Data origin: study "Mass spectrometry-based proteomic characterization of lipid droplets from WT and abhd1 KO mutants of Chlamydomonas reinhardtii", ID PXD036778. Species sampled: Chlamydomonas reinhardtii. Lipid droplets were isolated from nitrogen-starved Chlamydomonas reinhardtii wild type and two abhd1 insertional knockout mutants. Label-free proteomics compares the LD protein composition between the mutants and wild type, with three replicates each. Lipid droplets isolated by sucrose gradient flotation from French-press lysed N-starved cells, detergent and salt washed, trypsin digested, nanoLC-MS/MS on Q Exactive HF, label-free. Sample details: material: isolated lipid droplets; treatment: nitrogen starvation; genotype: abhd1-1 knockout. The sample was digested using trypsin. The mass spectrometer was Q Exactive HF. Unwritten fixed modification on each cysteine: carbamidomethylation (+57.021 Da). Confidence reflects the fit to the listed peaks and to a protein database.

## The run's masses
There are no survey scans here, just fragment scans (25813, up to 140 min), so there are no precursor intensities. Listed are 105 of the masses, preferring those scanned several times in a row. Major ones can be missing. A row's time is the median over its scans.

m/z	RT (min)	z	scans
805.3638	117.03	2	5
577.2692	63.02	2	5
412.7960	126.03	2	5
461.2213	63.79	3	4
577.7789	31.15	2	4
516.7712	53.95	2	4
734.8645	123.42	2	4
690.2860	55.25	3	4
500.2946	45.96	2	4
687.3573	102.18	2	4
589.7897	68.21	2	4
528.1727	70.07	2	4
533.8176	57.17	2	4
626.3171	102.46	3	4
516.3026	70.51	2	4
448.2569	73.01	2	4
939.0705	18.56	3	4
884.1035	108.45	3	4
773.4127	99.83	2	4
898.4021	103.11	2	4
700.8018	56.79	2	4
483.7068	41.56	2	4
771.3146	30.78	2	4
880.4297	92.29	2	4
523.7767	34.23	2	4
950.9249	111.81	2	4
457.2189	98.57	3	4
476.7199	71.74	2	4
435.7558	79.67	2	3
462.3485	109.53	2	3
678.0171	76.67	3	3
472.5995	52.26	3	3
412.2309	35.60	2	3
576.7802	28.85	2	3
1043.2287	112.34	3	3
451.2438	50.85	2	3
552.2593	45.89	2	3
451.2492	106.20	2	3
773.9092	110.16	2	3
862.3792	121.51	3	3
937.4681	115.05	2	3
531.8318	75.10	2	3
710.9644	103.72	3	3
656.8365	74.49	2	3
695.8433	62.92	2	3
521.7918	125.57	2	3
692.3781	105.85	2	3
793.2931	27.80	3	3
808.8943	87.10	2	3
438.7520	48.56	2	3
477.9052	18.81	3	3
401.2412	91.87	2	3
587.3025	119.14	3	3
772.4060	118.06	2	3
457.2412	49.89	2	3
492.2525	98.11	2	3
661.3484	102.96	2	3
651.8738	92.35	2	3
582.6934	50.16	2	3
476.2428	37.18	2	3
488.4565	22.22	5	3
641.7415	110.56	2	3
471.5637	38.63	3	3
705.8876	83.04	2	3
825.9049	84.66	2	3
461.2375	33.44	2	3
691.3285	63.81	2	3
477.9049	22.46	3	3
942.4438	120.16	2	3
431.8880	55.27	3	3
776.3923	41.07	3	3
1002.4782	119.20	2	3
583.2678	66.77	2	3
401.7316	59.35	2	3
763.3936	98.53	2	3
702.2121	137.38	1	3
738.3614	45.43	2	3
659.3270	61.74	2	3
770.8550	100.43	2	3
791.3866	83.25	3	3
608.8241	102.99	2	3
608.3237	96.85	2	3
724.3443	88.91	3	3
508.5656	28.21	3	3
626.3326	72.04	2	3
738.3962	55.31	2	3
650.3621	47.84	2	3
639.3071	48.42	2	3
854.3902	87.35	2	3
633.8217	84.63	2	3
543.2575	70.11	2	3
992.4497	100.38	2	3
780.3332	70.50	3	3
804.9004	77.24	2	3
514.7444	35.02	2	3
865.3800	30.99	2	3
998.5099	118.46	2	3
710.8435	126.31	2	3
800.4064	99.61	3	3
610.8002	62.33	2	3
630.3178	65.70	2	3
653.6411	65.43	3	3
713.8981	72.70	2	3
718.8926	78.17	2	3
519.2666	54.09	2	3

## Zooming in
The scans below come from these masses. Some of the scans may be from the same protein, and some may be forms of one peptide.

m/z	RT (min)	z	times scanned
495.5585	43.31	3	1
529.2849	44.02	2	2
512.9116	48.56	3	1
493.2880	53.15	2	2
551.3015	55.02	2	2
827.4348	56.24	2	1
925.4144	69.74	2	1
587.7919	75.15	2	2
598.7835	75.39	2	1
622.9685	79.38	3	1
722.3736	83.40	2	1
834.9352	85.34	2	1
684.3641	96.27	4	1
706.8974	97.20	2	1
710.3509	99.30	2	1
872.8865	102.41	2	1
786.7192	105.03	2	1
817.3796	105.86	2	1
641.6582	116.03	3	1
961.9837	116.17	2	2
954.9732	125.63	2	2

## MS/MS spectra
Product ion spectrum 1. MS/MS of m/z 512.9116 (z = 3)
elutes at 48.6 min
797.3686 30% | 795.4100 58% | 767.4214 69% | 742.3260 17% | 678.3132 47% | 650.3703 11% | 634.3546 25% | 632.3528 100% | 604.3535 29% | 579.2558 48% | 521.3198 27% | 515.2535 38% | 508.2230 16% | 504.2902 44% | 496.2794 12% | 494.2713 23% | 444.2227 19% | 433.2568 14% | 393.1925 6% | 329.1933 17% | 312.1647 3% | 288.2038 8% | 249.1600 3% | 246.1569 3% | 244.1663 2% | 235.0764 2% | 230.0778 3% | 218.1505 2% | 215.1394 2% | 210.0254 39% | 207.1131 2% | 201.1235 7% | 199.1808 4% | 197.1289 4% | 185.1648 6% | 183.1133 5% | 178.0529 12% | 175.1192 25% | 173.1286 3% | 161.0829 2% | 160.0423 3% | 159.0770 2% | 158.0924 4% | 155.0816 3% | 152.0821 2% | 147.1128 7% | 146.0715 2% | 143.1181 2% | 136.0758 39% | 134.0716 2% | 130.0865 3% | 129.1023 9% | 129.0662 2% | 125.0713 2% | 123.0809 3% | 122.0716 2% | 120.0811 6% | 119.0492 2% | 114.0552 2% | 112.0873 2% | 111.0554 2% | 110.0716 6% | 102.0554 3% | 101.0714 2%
Proposed peptides: {"RYIAQYYADM[+15.9949]AR": 0.99}
Protein: Uncharacterized protein (CHLRE_03g157700v5, A8J7H8)
Peak labels: 101.0714 is Imm-Q, 112.0873 is Imm-R-NH3, 136.0758 is Imm-Y, 158.0924 is y1-NH3, 175.1192 is y1, 246.1569 is y2, 329.1933 is y3-CH4SO, 393.1925 is y3, 433.2568 is b3, 444.2227 is y4-CH4SO, 504.2902 is b4, 508.2230 is y4, 579.2558 is y5, 604.3535 is a5, 632.3528 is b5, 742.3260 is y6, 767.4214 is a6, 795.4100 is b6

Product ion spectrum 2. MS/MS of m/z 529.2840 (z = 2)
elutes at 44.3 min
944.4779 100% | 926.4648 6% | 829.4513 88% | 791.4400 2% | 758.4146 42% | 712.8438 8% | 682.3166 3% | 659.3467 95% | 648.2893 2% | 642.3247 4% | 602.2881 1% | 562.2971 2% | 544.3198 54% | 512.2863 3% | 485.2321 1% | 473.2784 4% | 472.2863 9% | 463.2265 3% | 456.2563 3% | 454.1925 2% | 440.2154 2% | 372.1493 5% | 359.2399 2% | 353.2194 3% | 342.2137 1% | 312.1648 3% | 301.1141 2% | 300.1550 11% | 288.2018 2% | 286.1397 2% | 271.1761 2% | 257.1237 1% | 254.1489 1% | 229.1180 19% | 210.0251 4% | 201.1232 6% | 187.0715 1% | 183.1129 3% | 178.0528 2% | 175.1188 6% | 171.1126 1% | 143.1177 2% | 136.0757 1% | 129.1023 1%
Proposed peptides: {"IDAVDANAIR": 0.99}
Protein: mitochondrial processing peptidase (CHLRE_12g523850v5, A8J5P7)
Peak labels: 143.1177 is int AV-CO, 171.1126 is int AV, 175.1188 is y1, 187.0715 is int DA, 201.1232 is a2, 229.1180 is b2, 257.1237 is int ANA, 271.1761 is y2-NH3, 286.1397 is int DAV, 288.2018 is y2, 300.1550 is b3, 301.1141 is int DAN, 342.2137 is y3-NH3, 359.2399 is y3, 372.1493 is int DANA, 456.2563 is y4-NH3, 473.2784 is y4, 544.3198 is y5, 642.3247 is y6-NH3, 659.3467 is y6, 758.4146 is y7, 829.4513 is y8, 926.4648 is y9-H2O, 944.4779 is y9

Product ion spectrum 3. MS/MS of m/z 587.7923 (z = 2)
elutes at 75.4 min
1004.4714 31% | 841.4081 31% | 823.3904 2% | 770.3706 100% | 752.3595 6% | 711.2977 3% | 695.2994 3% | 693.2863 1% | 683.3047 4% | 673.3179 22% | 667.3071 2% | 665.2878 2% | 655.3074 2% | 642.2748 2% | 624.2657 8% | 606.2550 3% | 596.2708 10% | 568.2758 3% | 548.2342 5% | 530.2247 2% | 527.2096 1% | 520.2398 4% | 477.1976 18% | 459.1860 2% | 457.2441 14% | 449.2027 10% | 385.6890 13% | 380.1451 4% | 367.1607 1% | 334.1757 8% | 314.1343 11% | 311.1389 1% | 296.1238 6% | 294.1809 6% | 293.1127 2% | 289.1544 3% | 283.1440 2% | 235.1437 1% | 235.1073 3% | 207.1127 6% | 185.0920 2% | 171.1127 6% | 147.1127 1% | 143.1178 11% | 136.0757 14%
Proposed peptides: {"AVYAPSEYFK": 0.99}
Protein: Uncharacterized protein (CHLRE_03g157700v5, A8J7H8)
Peak labels: 136.0757 is Imm-Y, 143.1178 is a2, 147.1127 is y1, 171.1127 is b2, 185.0920 is int PS, 207.1127 is int YA-CO, 235.1073 is int YA, 283.1440 is int YF-CO, 293.1127 is int EY, 294.1809 is y2, 296.1238 is int PSE-H2O, 311.1389 is int YF, 314.1343 is int PSE, 334.1757 is b3, 380.1451 is int SEY, 385.6890 is y6²⁺, 457.2441 is y3, 477.1976 is int PSEY, 527.2096 is int SEYF, 568.2758 is y4-H2O, 624.2657 is int PSEYF, 655.3074 is y5-H2O, 673.3179 is y5, 752.3595 is y6-H2O, 770.3706 is y6, 823.3904 is y7-H2O, 841.4081 is y7, 1004.4714 is y8

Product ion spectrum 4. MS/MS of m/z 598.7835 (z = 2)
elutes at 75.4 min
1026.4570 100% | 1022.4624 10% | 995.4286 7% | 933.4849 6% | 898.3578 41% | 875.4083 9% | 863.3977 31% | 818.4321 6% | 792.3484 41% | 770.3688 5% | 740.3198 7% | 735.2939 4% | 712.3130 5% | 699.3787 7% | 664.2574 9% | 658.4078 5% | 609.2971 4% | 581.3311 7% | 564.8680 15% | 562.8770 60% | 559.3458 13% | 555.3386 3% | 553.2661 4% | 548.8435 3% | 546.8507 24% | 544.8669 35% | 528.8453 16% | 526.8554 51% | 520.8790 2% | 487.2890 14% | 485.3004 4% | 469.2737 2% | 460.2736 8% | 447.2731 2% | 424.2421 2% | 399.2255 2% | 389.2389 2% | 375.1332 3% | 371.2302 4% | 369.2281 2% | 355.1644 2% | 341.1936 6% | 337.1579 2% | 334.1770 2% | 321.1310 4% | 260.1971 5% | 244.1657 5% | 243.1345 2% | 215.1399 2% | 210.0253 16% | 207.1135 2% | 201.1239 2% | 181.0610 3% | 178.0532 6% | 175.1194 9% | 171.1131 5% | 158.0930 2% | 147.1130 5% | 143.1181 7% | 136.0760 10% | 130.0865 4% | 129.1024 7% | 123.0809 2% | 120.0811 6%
Against scan 3, the neutral mass is about 21.98 Da heavier. The peaks in common include scan 3's b2, b3 and y1. Shifted by that mass: scan 3's y6 to 792.3484, y7 to 863.3977, y8 to 1026.4570.
Proposed peptides: {"AVYAPSEYFK and a sodium ion in place of a proton (+21.982 Da), position not fixed by the fragments": 0.90}
Protein: Uncharacterized protein (CHLRE_03g157700v5, A8J7H8)
Peak labels: 120.0811 is Imm-F, 129.1024 is y1-H2O, 130.0865 is y1-NH3, 136.0760 is Imm-Y, 143.1181 is a2, 147.1130 is y1, 171.1131 is b2, 334.1770 is b3, 740.3198 is b7, 792.3484 is y6, 863.3977 is y7, 1026.4570 is y8

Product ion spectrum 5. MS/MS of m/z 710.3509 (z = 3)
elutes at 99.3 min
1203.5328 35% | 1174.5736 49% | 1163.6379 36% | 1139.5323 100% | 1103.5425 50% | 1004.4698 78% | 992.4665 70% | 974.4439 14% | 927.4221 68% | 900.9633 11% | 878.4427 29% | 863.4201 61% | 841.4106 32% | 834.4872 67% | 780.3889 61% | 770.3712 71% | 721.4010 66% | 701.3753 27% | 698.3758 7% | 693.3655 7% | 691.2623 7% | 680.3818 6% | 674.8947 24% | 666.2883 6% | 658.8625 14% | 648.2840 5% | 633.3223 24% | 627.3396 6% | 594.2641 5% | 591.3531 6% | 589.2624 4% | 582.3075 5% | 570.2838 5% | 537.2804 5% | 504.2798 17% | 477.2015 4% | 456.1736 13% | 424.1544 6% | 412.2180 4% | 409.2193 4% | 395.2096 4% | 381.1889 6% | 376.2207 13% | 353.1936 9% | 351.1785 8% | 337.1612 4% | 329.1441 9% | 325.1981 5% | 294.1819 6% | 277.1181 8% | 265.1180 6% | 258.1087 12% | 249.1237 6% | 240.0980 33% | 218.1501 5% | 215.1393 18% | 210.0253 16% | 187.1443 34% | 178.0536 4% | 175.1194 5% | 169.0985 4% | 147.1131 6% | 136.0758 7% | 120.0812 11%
Relative to scan 3, this peptide measures about 954.46 Da heavier. Shared peaks include that scan's y1, y2, y6, y7 and y8.
Proposed peptides: {"[+42.0106]-SQAPATAASKAVYAPSEYFK": 0.90}
Protein: Uncharacterized protein (CHLRE_03g157700v5, A8J7H8)
Peak labels: 120.0812 is Imm-F, 136.0758 is Imm-Y, 147.1131 is y1, 240.0980 is b2-H2O, 258.1087 is b2, 294.1819 is y2, 329.1441 is b3, 337.1612 is y5²⁺, 412.2180 is int PATAA, 477.2015 is int PSEY, 770.3712 is y6, 841.4106 is y7, 900.9633 is y17²⁺, 1004.4698 is y8, 1103.5425 is y9, 1174.5736 is y10
Looks chimeric with: TLFEM[+15.9949]FEQSAAK, charge 2, m/z 709.34; its peaks: 215.1393 is b2, 218.1501 is y2, 376.2207 is y4, 504.2798 is y5, 633.3223 is y6, 780.3889 is y7, 927.4221 is y8, 1203.5328 is y10

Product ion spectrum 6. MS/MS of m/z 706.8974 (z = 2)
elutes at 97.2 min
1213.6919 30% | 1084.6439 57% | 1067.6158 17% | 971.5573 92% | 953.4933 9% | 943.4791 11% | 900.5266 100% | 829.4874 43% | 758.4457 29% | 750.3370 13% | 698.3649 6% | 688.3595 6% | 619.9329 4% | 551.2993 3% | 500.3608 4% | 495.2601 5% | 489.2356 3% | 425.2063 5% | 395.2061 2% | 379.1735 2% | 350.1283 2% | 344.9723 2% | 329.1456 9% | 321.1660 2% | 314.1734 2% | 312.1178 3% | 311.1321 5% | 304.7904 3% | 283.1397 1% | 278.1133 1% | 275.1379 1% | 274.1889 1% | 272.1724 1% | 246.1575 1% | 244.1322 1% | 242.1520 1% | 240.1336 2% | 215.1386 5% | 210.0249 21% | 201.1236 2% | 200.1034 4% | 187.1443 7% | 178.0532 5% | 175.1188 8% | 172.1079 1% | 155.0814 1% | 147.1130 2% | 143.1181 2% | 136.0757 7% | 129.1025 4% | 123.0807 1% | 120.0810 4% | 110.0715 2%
Proposed peptides: {"QAELAAASLQALAR": 0.99}
Protein: FAD/NAD(P)-binding domain-containing protein (CHLRE_12g555803v5, A0A2K3D749)
Peak labels: 172.1079 is a2, 175.1188 is y1, 200.1034 is b2, 201.1236 is int SL, 242.1520 is int LQ, 246.1575 is y2, 311.1321 is b3-H2O, 312.1178 is b3-NH3, 314.1734 is int AEL, 329.1456 is b3, 425.2063 is b4-NH3, 495.2601 is b5-H2O, 758.4457 is y7, 829.4874 is y8, 900.5266 is y9, 971.5573 is y10, 1067.6158 is y11-NH3, 1084.6439 is y11, 1213.6919 is y12

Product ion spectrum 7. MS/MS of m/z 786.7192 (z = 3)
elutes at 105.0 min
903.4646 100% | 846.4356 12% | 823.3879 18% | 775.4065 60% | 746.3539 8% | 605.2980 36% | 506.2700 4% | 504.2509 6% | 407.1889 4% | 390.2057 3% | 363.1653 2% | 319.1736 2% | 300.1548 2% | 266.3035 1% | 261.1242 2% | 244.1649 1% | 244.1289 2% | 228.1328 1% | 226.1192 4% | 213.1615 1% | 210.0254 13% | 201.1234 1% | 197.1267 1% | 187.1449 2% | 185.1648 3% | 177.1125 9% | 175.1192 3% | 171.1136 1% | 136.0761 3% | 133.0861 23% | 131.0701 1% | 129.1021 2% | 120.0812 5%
Proposed peptides: {"AATYVQGGESTFELGAGLTNASGR isolated at M+1": 0.90}
Protein: Bacterial surface antigen (D15) domain-containing protein (CHLRE_06g308900v5, A0A2K3DRJ6)
Peak labels: 120.0812 is Imm-F, 136.0761 is Imm-Y, 171.1136 is int LG, 175.1192 is y1, 226.1192 is b3-H2O, 228.1328 is int VQ, 244.1289 is b3, 300.1548 is int ELG, 319.1736 is y3, 390.2057 is y4, 407.1889 is b4, 504.2509 is y5, 605.2980 is y6, 775.4065 is y8, 846.4356 is y9, 903.4646 is y10

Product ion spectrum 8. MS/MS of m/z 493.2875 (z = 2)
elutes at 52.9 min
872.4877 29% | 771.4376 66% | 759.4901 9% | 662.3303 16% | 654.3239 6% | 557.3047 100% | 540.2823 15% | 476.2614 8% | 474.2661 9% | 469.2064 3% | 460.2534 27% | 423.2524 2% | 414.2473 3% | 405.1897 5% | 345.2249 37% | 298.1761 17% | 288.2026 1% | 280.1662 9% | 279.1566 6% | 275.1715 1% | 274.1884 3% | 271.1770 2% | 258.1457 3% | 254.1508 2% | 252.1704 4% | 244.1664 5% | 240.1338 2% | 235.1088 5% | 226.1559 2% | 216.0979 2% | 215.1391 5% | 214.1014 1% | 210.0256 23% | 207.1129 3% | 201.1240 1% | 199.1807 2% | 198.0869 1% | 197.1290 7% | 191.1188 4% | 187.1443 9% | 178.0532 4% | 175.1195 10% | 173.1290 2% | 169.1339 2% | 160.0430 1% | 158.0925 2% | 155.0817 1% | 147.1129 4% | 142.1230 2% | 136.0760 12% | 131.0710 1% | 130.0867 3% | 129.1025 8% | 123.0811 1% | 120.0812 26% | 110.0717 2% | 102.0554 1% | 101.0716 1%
Proposed peptides: {"ITTLPN[+0.9840]GLR": 0.99}
Protein: mitochondrial processing peptidase (CHLRE_12g523850v5, A8J5P7)
Peak labels: 158.0925 is y1-NH3, 175.1195 is y1, 187.1443 is a2, 197.1290 is b2-H2O, 215.1391 is b2, 271.1770 is y2-NH3, 279.1566 is y5²⁺, 288.2026 is y2, 298.1761 is b3-H2O, 345.2249 is y3, 460.2534 is y4, 540.2823 is y5-NH3, 557.3047 is y5, 771.4376 is y7, 872.4877 is y8

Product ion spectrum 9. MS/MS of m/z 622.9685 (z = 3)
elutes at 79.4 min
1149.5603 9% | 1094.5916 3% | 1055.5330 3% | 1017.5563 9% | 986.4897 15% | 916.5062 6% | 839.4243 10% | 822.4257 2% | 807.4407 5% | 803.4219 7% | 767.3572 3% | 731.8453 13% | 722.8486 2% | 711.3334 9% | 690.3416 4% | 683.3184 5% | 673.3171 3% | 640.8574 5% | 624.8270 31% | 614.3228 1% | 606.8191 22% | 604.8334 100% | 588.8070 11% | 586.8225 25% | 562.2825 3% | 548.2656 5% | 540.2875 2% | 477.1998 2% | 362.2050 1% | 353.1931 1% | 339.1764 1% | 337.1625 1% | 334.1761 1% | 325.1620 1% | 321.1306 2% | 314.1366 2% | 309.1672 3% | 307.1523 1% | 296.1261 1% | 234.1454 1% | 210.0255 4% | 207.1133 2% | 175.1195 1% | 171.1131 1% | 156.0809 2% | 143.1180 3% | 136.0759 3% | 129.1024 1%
Compared with scan 3, the neutral mass is about 692.31 Da heavier. The peaks in common include scan 3's b2 and b3. Shifted by that mass, divided by the ion's charge: scan 3's y1 to 839.4243 (y8 here), y2 to 986.4897 (y9 here), y3 to 1149.5603 (y10 here), y6²⁺ to 731.8453 (y13²⁺ here).
Proposed peptides: {"AVYAPSEYFKYGEGASK": 0.99}
Protein: Uncharacterized protein (CHLRE_03g157700v5, A8J7H8)
Peak labels: 129.1024 is y1-H2O, 136.0759 is Imm-Y, 143.1180 is a2, 171.1131 is b2, 234.1454 is y2, 296.1261 is int PSE-H2O, 314.1366 is int PSE, 334.1761 is b3, 362.2050 is y4, 477.1998 is int PSEY, 548.2656 is y6, 683.3184 is y12²⁺, 711.3334 is y7, 722.8486 is y13-H2O²⁺, 731.8453 is y13²⁺, 767.3572 is y14²⁺, 839.4243 is y8, 986.4897 is y9, 1149.5603 is y10

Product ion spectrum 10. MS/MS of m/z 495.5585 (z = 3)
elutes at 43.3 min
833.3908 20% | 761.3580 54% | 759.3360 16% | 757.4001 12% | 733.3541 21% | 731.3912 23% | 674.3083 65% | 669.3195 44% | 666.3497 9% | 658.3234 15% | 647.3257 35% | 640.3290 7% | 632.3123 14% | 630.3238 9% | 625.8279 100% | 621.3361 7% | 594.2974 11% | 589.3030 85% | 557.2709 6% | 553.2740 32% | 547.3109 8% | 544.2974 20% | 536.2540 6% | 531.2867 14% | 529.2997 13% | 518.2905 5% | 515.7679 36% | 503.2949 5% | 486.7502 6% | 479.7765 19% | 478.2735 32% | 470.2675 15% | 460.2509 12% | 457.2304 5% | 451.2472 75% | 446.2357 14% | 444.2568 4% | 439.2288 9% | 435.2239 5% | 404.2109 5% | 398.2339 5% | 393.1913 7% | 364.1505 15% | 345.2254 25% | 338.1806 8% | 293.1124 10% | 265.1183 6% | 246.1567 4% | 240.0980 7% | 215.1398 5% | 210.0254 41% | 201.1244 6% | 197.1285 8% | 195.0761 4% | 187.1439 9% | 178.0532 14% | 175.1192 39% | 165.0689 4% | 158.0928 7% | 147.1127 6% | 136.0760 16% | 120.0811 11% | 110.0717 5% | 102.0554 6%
Proposed peptides: {"M[+15.9949]CFEVRDADVAR": 0.99}
Protein: mitochondrial processing peptidase (CHLRE_12g523850v5, A8J5P7)
Peak labels: 102.0554 is Imm-E, 120.0811 is Imm-F, 158.0928 is y1-NH3, 175.1192 is y1, 246.1567 is y2, 345.2254 is y3, 451.2472 is y8²⁺, 460.2509 is y4, 515.7679 is y9²⁺, 531.2867 is y5, 589.3030 is y10²⁺, 669.3195 is y11²⁺

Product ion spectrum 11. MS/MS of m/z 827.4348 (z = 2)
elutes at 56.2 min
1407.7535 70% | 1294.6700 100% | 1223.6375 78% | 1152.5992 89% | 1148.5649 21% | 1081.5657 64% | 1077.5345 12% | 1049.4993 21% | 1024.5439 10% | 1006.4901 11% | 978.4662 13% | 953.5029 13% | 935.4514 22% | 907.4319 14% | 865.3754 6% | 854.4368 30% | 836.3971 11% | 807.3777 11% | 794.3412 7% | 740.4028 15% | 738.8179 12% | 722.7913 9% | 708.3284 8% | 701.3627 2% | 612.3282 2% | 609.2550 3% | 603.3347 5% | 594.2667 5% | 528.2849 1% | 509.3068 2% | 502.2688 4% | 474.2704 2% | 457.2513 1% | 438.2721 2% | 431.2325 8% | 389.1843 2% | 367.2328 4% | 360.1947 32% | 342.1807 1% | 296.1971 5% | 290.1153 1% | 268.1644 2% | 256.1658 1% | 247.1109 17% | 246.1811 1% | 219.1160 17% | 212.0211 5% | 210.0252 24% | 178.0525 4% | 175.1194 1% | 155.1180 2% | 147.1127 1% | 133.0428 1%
Proposed peptides: {"M[+15.9949]VLAAAGAVNHDELVK": 0.99}
Protein: mitochondrial processing peptidase (CHLRE_12g523850v5, A8J5P7)
Peak labels: 147.1127 is y1, 219.1160 is a2, 246.1811 is y2, 247.1109 is b2, 256.1658 is int LAA, 296.1971 is b3-CH4SO, 342.1807 is b3-H2O, 360.1947 is b3, 367.2328 is b4-CH4SO, 431.2325 is b4, 438.2721 is b5-CH4SO, 502.2688 is b5, 509.3068 is b6-CH4SO, 603.3347 is y5, 612.3282 is y12²⁺, 701.3627 is b8, 854.4368 is y7, 953.5029 is y8, 1024.5439 is y9, 1081.5657 is y10, 1152.5992 is y11, 1223.6375 is y12, 1294.6700 is y13, 1407.7535 is y14

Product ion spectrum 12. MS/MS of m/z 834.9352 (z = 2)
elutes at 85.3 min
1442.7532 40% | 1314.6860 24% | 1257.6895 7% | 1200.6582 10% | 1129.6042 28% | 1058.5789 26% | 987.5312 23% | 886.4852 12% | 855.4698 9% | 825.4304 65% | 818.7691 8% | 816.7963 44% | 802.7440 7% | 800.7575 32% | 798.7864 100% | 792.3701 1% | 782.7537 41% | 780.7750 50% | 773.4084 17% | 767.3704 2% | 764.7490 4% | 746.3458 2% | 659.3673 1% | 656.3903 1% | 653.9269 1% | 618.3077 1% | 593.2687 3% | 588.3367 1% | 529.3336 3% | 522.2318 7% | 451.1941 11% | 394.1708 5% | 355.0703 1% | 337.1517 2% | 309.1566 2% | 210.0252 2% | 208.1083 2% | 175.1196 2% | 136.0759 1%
Proposed peptides: {"QPGAGGAAATLGGAGWAVR isolated at M+1": 0.99}
Protein: Bacterial surface antigen (D15) domain-containing protein (CHLRE_06g308900v5, A0A2K3DRJ6)
Peak labels: 175.1196 is y1, 208.1083 is b2-H2O, 337.1517 is b4-NH3, 394.1708 is b5-NH3, 451.1941 is b6-NH3, 522.2318 is b7-NH3, 588.3367 is y5, 593.2687 is b8-NH3, 659.3673 is y6, 773.4084 is y8, 825.4304 is precursor-H2O²⁺, 886.4852 is y9, 987.5312 is y10, 1058.5789 is y11, 1129.6042 is y12, 1200.6582 is y13, 1257.6895 is y14, 1314.6860 is y15, 1442.7532 is y17

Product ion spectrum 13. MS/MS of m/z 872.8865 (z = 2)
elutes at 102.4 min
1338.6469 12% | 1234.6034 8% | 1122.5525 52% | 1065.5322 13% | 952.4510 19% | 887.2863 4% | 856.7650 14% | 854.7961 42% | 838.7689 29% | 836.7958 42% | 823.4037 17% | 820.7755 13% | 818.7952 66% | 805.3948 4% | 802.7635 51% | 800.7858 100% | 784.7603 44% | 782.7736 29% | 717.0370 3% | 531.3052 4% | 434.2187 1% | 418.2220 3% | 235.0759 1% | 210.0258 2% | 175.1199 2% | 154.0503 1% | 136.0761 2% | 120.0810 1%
Proposed peptides: {"SM[+15.9949]DGSQGLEYELGWR isolated at M+1": 0.98}
Protein: Bacterial surface antigen (D15) domain-containing protein (CHLRE_06g308900v5, A0A2K3DRJ6)
Peak labels: 136.0761 is Imm-Y, 175.1199 is y1, 235.0759 is b2, 418.2220 is y3, 531.3052 is y4, 805.3948 is y6-H2O, 823.4037 is y6, 952.4510 is y7, 1065.5322 is y8, 1122.5525 is y9

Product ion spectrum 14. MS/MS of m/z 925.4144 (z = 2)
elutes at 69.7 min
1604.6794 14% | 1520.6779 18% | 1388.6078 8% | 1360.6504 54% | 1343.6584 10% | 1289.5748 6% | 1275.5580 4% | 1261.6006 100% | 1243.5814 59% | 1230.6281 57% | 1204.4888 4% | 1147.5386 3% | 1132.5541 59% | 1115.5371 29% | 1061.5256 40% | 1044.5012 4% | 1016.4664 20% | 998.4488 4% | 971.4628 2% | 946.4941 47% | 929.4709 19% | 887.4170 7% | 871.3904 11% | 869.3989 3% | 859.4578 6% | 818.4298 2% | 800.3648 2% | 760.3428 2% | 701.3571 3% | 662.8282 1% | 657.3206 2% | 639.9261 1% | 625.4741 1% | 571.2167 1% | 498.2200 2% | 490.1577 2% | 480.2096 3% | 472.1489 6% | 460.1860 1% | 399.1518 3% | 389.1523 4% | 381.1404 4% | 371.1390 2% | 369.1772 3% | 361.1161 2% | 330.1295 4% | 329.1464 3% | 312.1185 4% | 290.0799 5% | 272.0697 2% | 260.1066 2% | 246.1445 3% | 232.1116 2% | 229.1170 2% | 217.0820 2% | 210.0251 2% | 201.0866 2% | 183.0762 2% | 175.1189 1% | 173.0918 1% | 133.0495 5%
Proposed peptides: {"EAECVEADSGRLASELN": 0.99}
Peak labels: 173.0918 is a2, 183.0762 is b2-H2O, 201.0866 is b2, 217.0820 is int SE, 229.1170 is y2-NH3, 232.1116 is int CV-CO, 246.1445 is y2, 260.1066 is int CV, 272.0697 is int EC-H2O, 290.0799 is int EC, 312.1185 is b3-H2O, 330.1295 is b3, 361.1161 is int AEC, 460.1860 is int AECV, 472.1489 is b4-H2O, 490.1577 is b4, 571.2167 is b5-H2O, 859.4578 is y8, 929.4709 is y9-NH3, 946.4941 is y9, 1044.5012 is y10-NH3, 1061.5256 is y10, 1115.5371 is y11-NH3, 1132.5541 is y11, 1204.4888 is b11, 1243.5814 is y12-H2O, 1261.6006 is y12, 1360.6504 is y13, 1388.6078 is b13, 1604.6794 is b15

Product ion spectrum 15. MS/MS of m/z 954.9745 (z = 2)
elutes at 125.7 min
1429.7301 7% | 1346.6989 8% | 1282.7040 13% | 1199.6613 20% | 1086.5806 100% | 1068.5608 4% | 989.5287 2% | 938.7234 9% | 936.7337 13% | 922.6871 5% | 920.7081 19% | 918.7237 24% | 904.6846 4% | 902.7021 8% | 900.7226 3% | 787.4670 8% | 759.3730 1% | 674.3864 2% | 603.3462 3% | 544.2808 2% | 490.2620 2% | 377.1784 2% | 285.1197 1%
Proposed peptides: {"SQSLM[+15.9949]M[+15.9949]LPSDLALLSDR": 0.99}
Protein: Cytochrome c peroxidase, mitochondrial (CHLRE_09g401886v5, A0A2K3DF40)
Peak labels: 285.1197 is b3-H2O, 377.1784 is y3, 490.2620 is y4, 603.3462 is y5, 674.3864 is y6, 759.3730 is b7-CH4SO, 787.4670 is y7, 989.5287 is y9, 1068.5608 is y10-H2O, 1086.5806 is y10, 1199.6613 is y11, 1282.7040 is y12-CH4SO, 1346.6989 is y12, 1429.7301 is y13-CH4SO

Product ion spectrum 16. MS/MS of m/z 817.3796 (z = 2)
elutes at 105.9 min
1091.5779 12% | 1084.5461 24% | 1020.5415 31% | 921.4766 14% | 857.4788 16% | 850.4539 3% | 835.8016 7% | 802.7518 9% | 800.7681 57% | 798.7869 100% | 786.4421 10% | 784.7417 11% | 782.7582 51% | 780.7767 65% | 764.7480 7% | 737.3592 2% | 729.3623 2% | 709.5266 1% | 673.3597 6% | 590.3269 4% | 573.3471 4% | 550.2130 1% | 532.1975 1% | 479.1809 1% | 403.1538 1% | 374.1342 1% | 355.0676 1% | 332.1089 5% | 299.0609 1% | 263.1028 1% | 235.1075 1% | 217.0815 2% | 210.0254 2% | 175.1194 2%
Proposed peptides: {"SEDFAYAIM[+15.9949]SNLTR": 0.90}
Protein: mitochondrial processing peptidase (CHLRE_12g523850v5, A8J5P7)
Peak labels: 175.1194 is y1, 217.0815 is b2, 332.1089 is b3, 479.1809 is b4, 532.1975 is b5-H2O, 550.2130 is b5, 590.3269 is y5, 673.3597 is y6-CH4SO, 737.3592 is y6, 786.4421 is y7-CH4SO, 850.4539 is y7, 857.4788 is y8-CH4SO, 921.4766 is y8, 1020.5415 is y9-CH4SO, 1084.5461 is y9, 1091.5779 is y10-CH4SO

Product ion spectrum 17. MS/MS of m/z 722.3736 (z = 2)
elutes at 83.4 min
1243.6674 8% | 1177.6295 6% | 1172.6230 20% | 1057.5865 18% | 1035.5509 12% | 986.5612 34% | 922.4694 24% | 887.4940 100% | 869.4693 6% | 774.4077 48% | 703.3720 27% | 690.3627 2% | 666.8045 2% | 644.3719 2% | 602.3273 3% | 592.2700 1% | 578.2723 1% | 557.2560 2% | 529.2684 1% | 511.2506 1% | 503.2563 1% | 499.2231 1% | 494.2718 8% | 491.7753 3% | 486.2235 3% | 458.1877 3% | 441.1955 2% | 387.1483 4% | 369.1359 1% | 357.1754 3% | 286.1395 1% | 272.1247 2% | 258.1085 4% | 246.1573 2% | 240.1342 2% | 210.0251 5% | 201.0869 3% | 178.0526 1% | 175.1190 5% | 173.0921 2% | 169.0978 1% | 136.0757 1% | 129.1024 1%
Proposed peptides: {"AEADAVLATVQEAR": 0.99}
Protein: Uncharacterized protein (CHLRE_09g390282v5, A0A2K3DE33)
Peak labels: 173.0921 is a2, 175.1190 is y1, 201.0869 is b2, 246.1573 is y2, 258.1085 is int QE, 272.1247 is b3, 286.1395 is int DAV, 357.1754 is int VQE, 369.1359 is b4-H2O, 387.1483 is b4, 458.1877 is b5, 503.2563 is y4, 557.2560 is b6, 602.3273 is y5, 703.3720 is y6, 774.4077 is y7, 887.4940 is y8, 986.5612 is y9, 1172.6230 is y11, 1243.6674 is y12

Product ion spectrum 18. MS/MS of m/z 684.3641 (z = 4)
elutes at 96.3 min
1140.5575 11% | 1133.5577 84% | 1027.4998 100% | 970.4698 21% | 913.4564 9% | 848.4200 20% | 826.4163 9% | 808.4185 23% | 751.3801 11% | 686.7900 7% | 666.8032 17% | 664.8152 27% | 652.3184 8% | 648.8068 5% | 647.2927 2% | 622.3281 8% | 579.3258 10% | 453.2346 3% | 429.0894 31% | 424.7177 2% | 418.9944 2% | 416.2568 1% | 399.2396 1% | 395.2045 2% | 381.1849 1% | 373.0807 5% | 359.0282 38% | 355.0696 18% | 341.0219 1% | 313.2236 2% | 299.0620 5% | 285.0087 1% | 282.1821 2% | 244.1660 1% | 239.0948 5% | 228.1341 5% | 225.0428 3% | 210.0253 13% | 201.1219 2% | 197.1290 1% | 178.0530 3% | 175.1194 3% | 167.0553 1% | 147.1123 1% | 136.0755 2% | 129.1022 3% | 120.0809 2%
Proposed peptides: {"VPESGPLAGPPALVTSKPSTPGDYAAVR": 0.90}
Protein: Cytochrome c peroxidase, mitochondrial (CHLRE_09g401886v5, A0A2K3DF40)
Peak labels: 136.0755 is Imm-Y, 175.1194 is y1, 197.1290 is b2, 282.1821 is int PLA, 399.2396 is y4-NH3, 416.2568 is y4, 424.7177 is y8²⁺, 579.3258 is y5, 622.3281 is y12-H2O²⁺, 751.3801 is y7, 808.4185 is b9, 848.4200 is y8, 1133.5577 is y11
Looks chimeric with: VGALGGSGFGSGVFR, charge 2, m/z 684.36; its peaks: 228.1341 is b3, 826.4163 is y8, 913.4564 is y9, 970.4698 is y10, 1027.4998 is y11

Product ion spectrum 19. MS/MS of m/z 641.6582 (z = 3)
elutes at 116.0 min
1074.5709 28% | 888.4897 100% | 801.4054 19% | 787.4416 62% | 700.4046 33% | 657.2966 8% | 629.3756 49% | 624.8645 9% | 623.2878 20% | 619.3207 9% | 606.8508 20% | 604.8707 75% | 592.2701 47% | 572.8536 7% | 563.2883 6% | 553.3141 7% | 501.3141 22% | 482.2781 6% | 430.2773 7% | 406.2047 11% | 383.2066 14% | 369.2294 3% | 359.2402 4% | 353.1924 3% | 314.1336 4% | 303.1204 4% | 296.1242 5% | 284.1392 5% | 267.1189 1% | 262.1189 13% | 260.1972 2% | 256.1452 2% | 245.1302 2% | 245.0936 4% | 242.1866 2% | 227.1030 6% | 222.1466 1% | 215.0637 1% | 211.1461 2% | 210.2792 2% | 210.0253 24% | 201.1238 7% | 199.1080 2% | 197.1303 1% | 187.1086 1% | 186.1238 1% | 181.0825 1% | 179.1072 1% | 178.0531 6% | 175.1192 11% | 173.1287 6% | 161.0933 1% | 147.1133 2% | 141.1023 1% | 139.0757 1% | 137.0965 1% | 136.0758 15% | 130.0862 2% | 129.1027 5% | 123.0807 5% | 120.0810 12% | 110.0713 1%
Proposed peptides: {"FNVDFPESVTSAQAAAIR": 0.99}
Protein: DnaJ-like protein (CHLRE_17g701500v5, A0A2K3CNY6)
Peak labels: 120.0810 is Imm-F, 173.1287 is int VT-CO, 175.1192 is y1, 187.1086 is int SV, 199.1080 is int PE-CO, 201.1238 is int VT, 227.1030 is int PE, 245.0936 is b2-NH3, 245.1302 is int FP, 262.1189 is b2, 296.1242 is int PES-H2O, 314.1336 is int PES, 359.2402 is y3, 430.2773 is y4, 501.3141 is y5, 623.2878 is b5, 629.3756 is y6, 700.4046 is y7, 787.4416 is y8, 888.4897 is y9

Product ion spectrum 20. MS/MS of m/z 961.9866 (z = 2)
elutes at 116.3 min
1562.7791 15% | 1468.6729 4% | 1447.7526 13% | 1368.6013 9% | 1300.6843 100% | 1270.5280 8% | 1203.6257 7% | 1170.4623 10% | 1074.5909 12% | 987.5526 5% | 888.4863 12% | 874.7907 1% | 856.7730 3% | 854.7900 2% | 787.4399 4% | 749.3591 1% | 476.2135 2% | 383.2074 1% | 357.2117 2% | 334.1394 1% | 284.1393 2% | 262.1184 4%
Same neutral mass as scan 19, at another charge and at about the same time. Recurring here: scan 19's b2, y8 and y9.
Proposed peptides: {"FNVDFPESVTSAQAAAIR": 0.99}
Protein: DnaJ-like protein (CHLRE_17g701500v5, A0A2K3CNY6)
Peak labels: 262.1184 is b2, 476.2135 is b4, 787.4399 is y8, 888.4863 is y9, 987.5526 is y10, 1074.5909 is y11, 1203.6257 is y12, 1300.6843 is y13, 1447.7526 is y14, 1562.7791 is y15

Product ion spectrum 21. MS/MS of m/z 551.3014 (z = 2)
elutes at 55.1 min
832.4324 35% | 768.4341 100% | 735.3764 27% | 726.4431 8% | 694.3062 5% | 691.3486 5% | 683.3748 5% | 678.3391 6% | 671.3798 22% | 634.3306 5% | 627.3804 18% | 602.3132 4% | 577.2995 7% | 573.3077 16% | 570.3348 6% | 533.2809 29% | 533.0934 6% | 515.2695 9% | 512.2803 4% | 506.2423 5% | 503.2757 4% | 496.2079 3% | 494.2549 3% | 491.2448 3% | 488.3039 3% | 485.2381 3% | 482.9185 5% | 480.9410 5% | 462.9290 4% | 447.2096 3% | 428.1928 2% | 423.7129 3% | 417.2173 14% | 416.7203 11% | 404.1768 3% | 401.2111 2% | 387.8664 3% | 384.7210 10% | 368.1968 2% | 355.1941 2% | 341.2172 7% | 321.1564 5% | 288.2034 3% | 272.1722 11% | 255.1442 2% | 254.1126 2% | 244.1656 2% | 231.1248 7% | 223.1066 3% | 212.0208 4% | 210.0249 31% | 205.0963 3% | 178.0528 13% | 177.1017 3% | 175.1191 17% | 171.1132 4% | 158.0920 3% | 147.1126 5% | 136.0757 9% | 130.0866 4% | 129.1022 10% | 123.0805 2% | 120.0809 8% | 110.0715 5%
Proposed peptides: {"GFLTGPSTPPK": 0.70}
Protein: Adenylyl-sulfate kinase (EZY13, A2PZC4), if the peptide is right
Peak labels: 120.0809 is Imm-F, 129.1022 is y1-H2O, 130.0866 is y1-NH3, 147.1126 is y1, 177.1017 is a2, 205.0963 is b2, 244.1656 is y2, 341.2172 is y3, 401.2111 is b4-H2O, 512.2803 is y5-NH3, 573.3077 is b6, 683.3748 is y7

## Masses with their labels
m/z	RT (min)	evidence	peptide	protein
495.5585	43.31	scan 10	M[+15.9949]CFEVRDADVAR	mitochondrial processing peptidase (A8J5P7)
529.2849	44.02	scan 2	IDAVDANAIR	mitochondrial processing peptidase (A8J5P7)
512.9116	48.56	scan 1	RYIAQYYADM[+15.9949]AR	Uncharacterized protein (A8J7H8)
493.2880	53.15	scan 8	ITTLPN[+0.9840]GLR	mitochondrial processing peptidase (A8J5P7)
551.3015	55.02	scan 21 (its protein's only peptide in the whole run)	GFLTGPSTPPK (uncertain)	EZY13, if the peptide is right (rests on one peptide)
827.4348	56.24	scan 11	M[+15.9949]VLAAAGAVNHDELVK	mitochondrial processing peptidase (A8J5P7)
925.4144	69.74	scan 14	EAECVEADSGRLASELN	-
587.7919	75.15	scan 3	AVYAPSEYFK	Uncharacterized protein (A8J7H8)
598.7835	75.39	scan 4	AVYAPSEYFK and a sodium ion in place of a proton (+21.982 Da), position not fixed by the fragments	Uncharacterized protein (A8J7H8)
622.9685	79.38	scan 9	AVYAPSEYFKYGEGASK	Uncharacterized protein (A8J7H8)
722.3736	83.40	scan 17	AEADAVLATVQEAR	Uncharacterized protein (A0A2K3DE33)
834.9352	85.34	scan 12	QPGAGGAAATLGGAGWAVR isolated at M+1	Bacterial surface antigen (D15) domain-containing protein (A0A2K3DRJ6)
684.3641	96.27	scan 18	VPESGPLAGPPALVTSKPSTPGDYAAVR	Cytochrome c peroxidase, mitochondrial (A0A2K3DF40)
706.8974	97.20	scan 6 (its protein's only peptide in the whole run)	QAELAAASLQALAR	FAD/NAD(P)-binding domain-containing protein (A0A2K3D749) (rests on one peptide)
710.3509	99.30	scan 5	[+42.0106]-SQAPATAASKAVYAPSEYFK	Uncharacterized protein (A8J7H8)
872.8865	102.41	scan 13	SM[+15.9949]DGSQGLEYELGWR isolated at M+1	Bacterial surface antigen (D15) domain-containing protein (A0A2K3DRJ6)
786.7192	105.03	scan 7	AATYVQGGESTFELGAGLTNASGR isolated at M+1	Bacterial surface antigen (D15) domain-containing protein (A0A2K3DRJ6)
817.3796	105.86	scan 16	SEDFAYAIM[+15.9949]SNLTR	mitochondrial processing peptidase (A8J5P7)
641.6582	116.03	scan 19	FNVDFPESVTSAQAAAIR	DnaJ-like protein (A0A2K3CNY6)
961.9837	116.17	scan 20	FNVDFPESVTSAQAAAIR	DnaJ-like protein (A0A2K3CNY6)
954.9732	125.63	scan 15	SQSLM[+15.9949]M[+15.9949]LPSDLALLSDR	Cytochrome c peroxidase, mitochondrial (A0A2K3DF40)

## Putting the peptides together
- Scans 1, 3, 4, 5 and 9: 4 peptides of Uncharacterized protein (CHLRE_03g157700v5, A8J7H8). These scans cover residues 2-28 and 59-70 of its 96 residues.
- Scans 2, 8, 10, 11 and 16: 5 peptides of mitochondrial processing peptidase (CHLRE_12g523850v5, A8J5P7). These scans cover residues 61-69, 241-256, 380-405 and 448-457 of its 495 residues.
- Scans 7, 12 and 13: 3 peptides of Bacterial surface antigen (D15) domain-containing protein (CHLRE_06g308900v5, A0A2K3DRJ6). These scans cover residues 151-174, 238-252 and 287-305 of its 541 residues.
- Scans 15 and 18: 2 peptides of Cytochrome c peroxidase, mitochondrial (CHLRE_09g401886v5, A0A2K3DF40). These scans cover residues 87-114 and 317-333 of its 372 residues.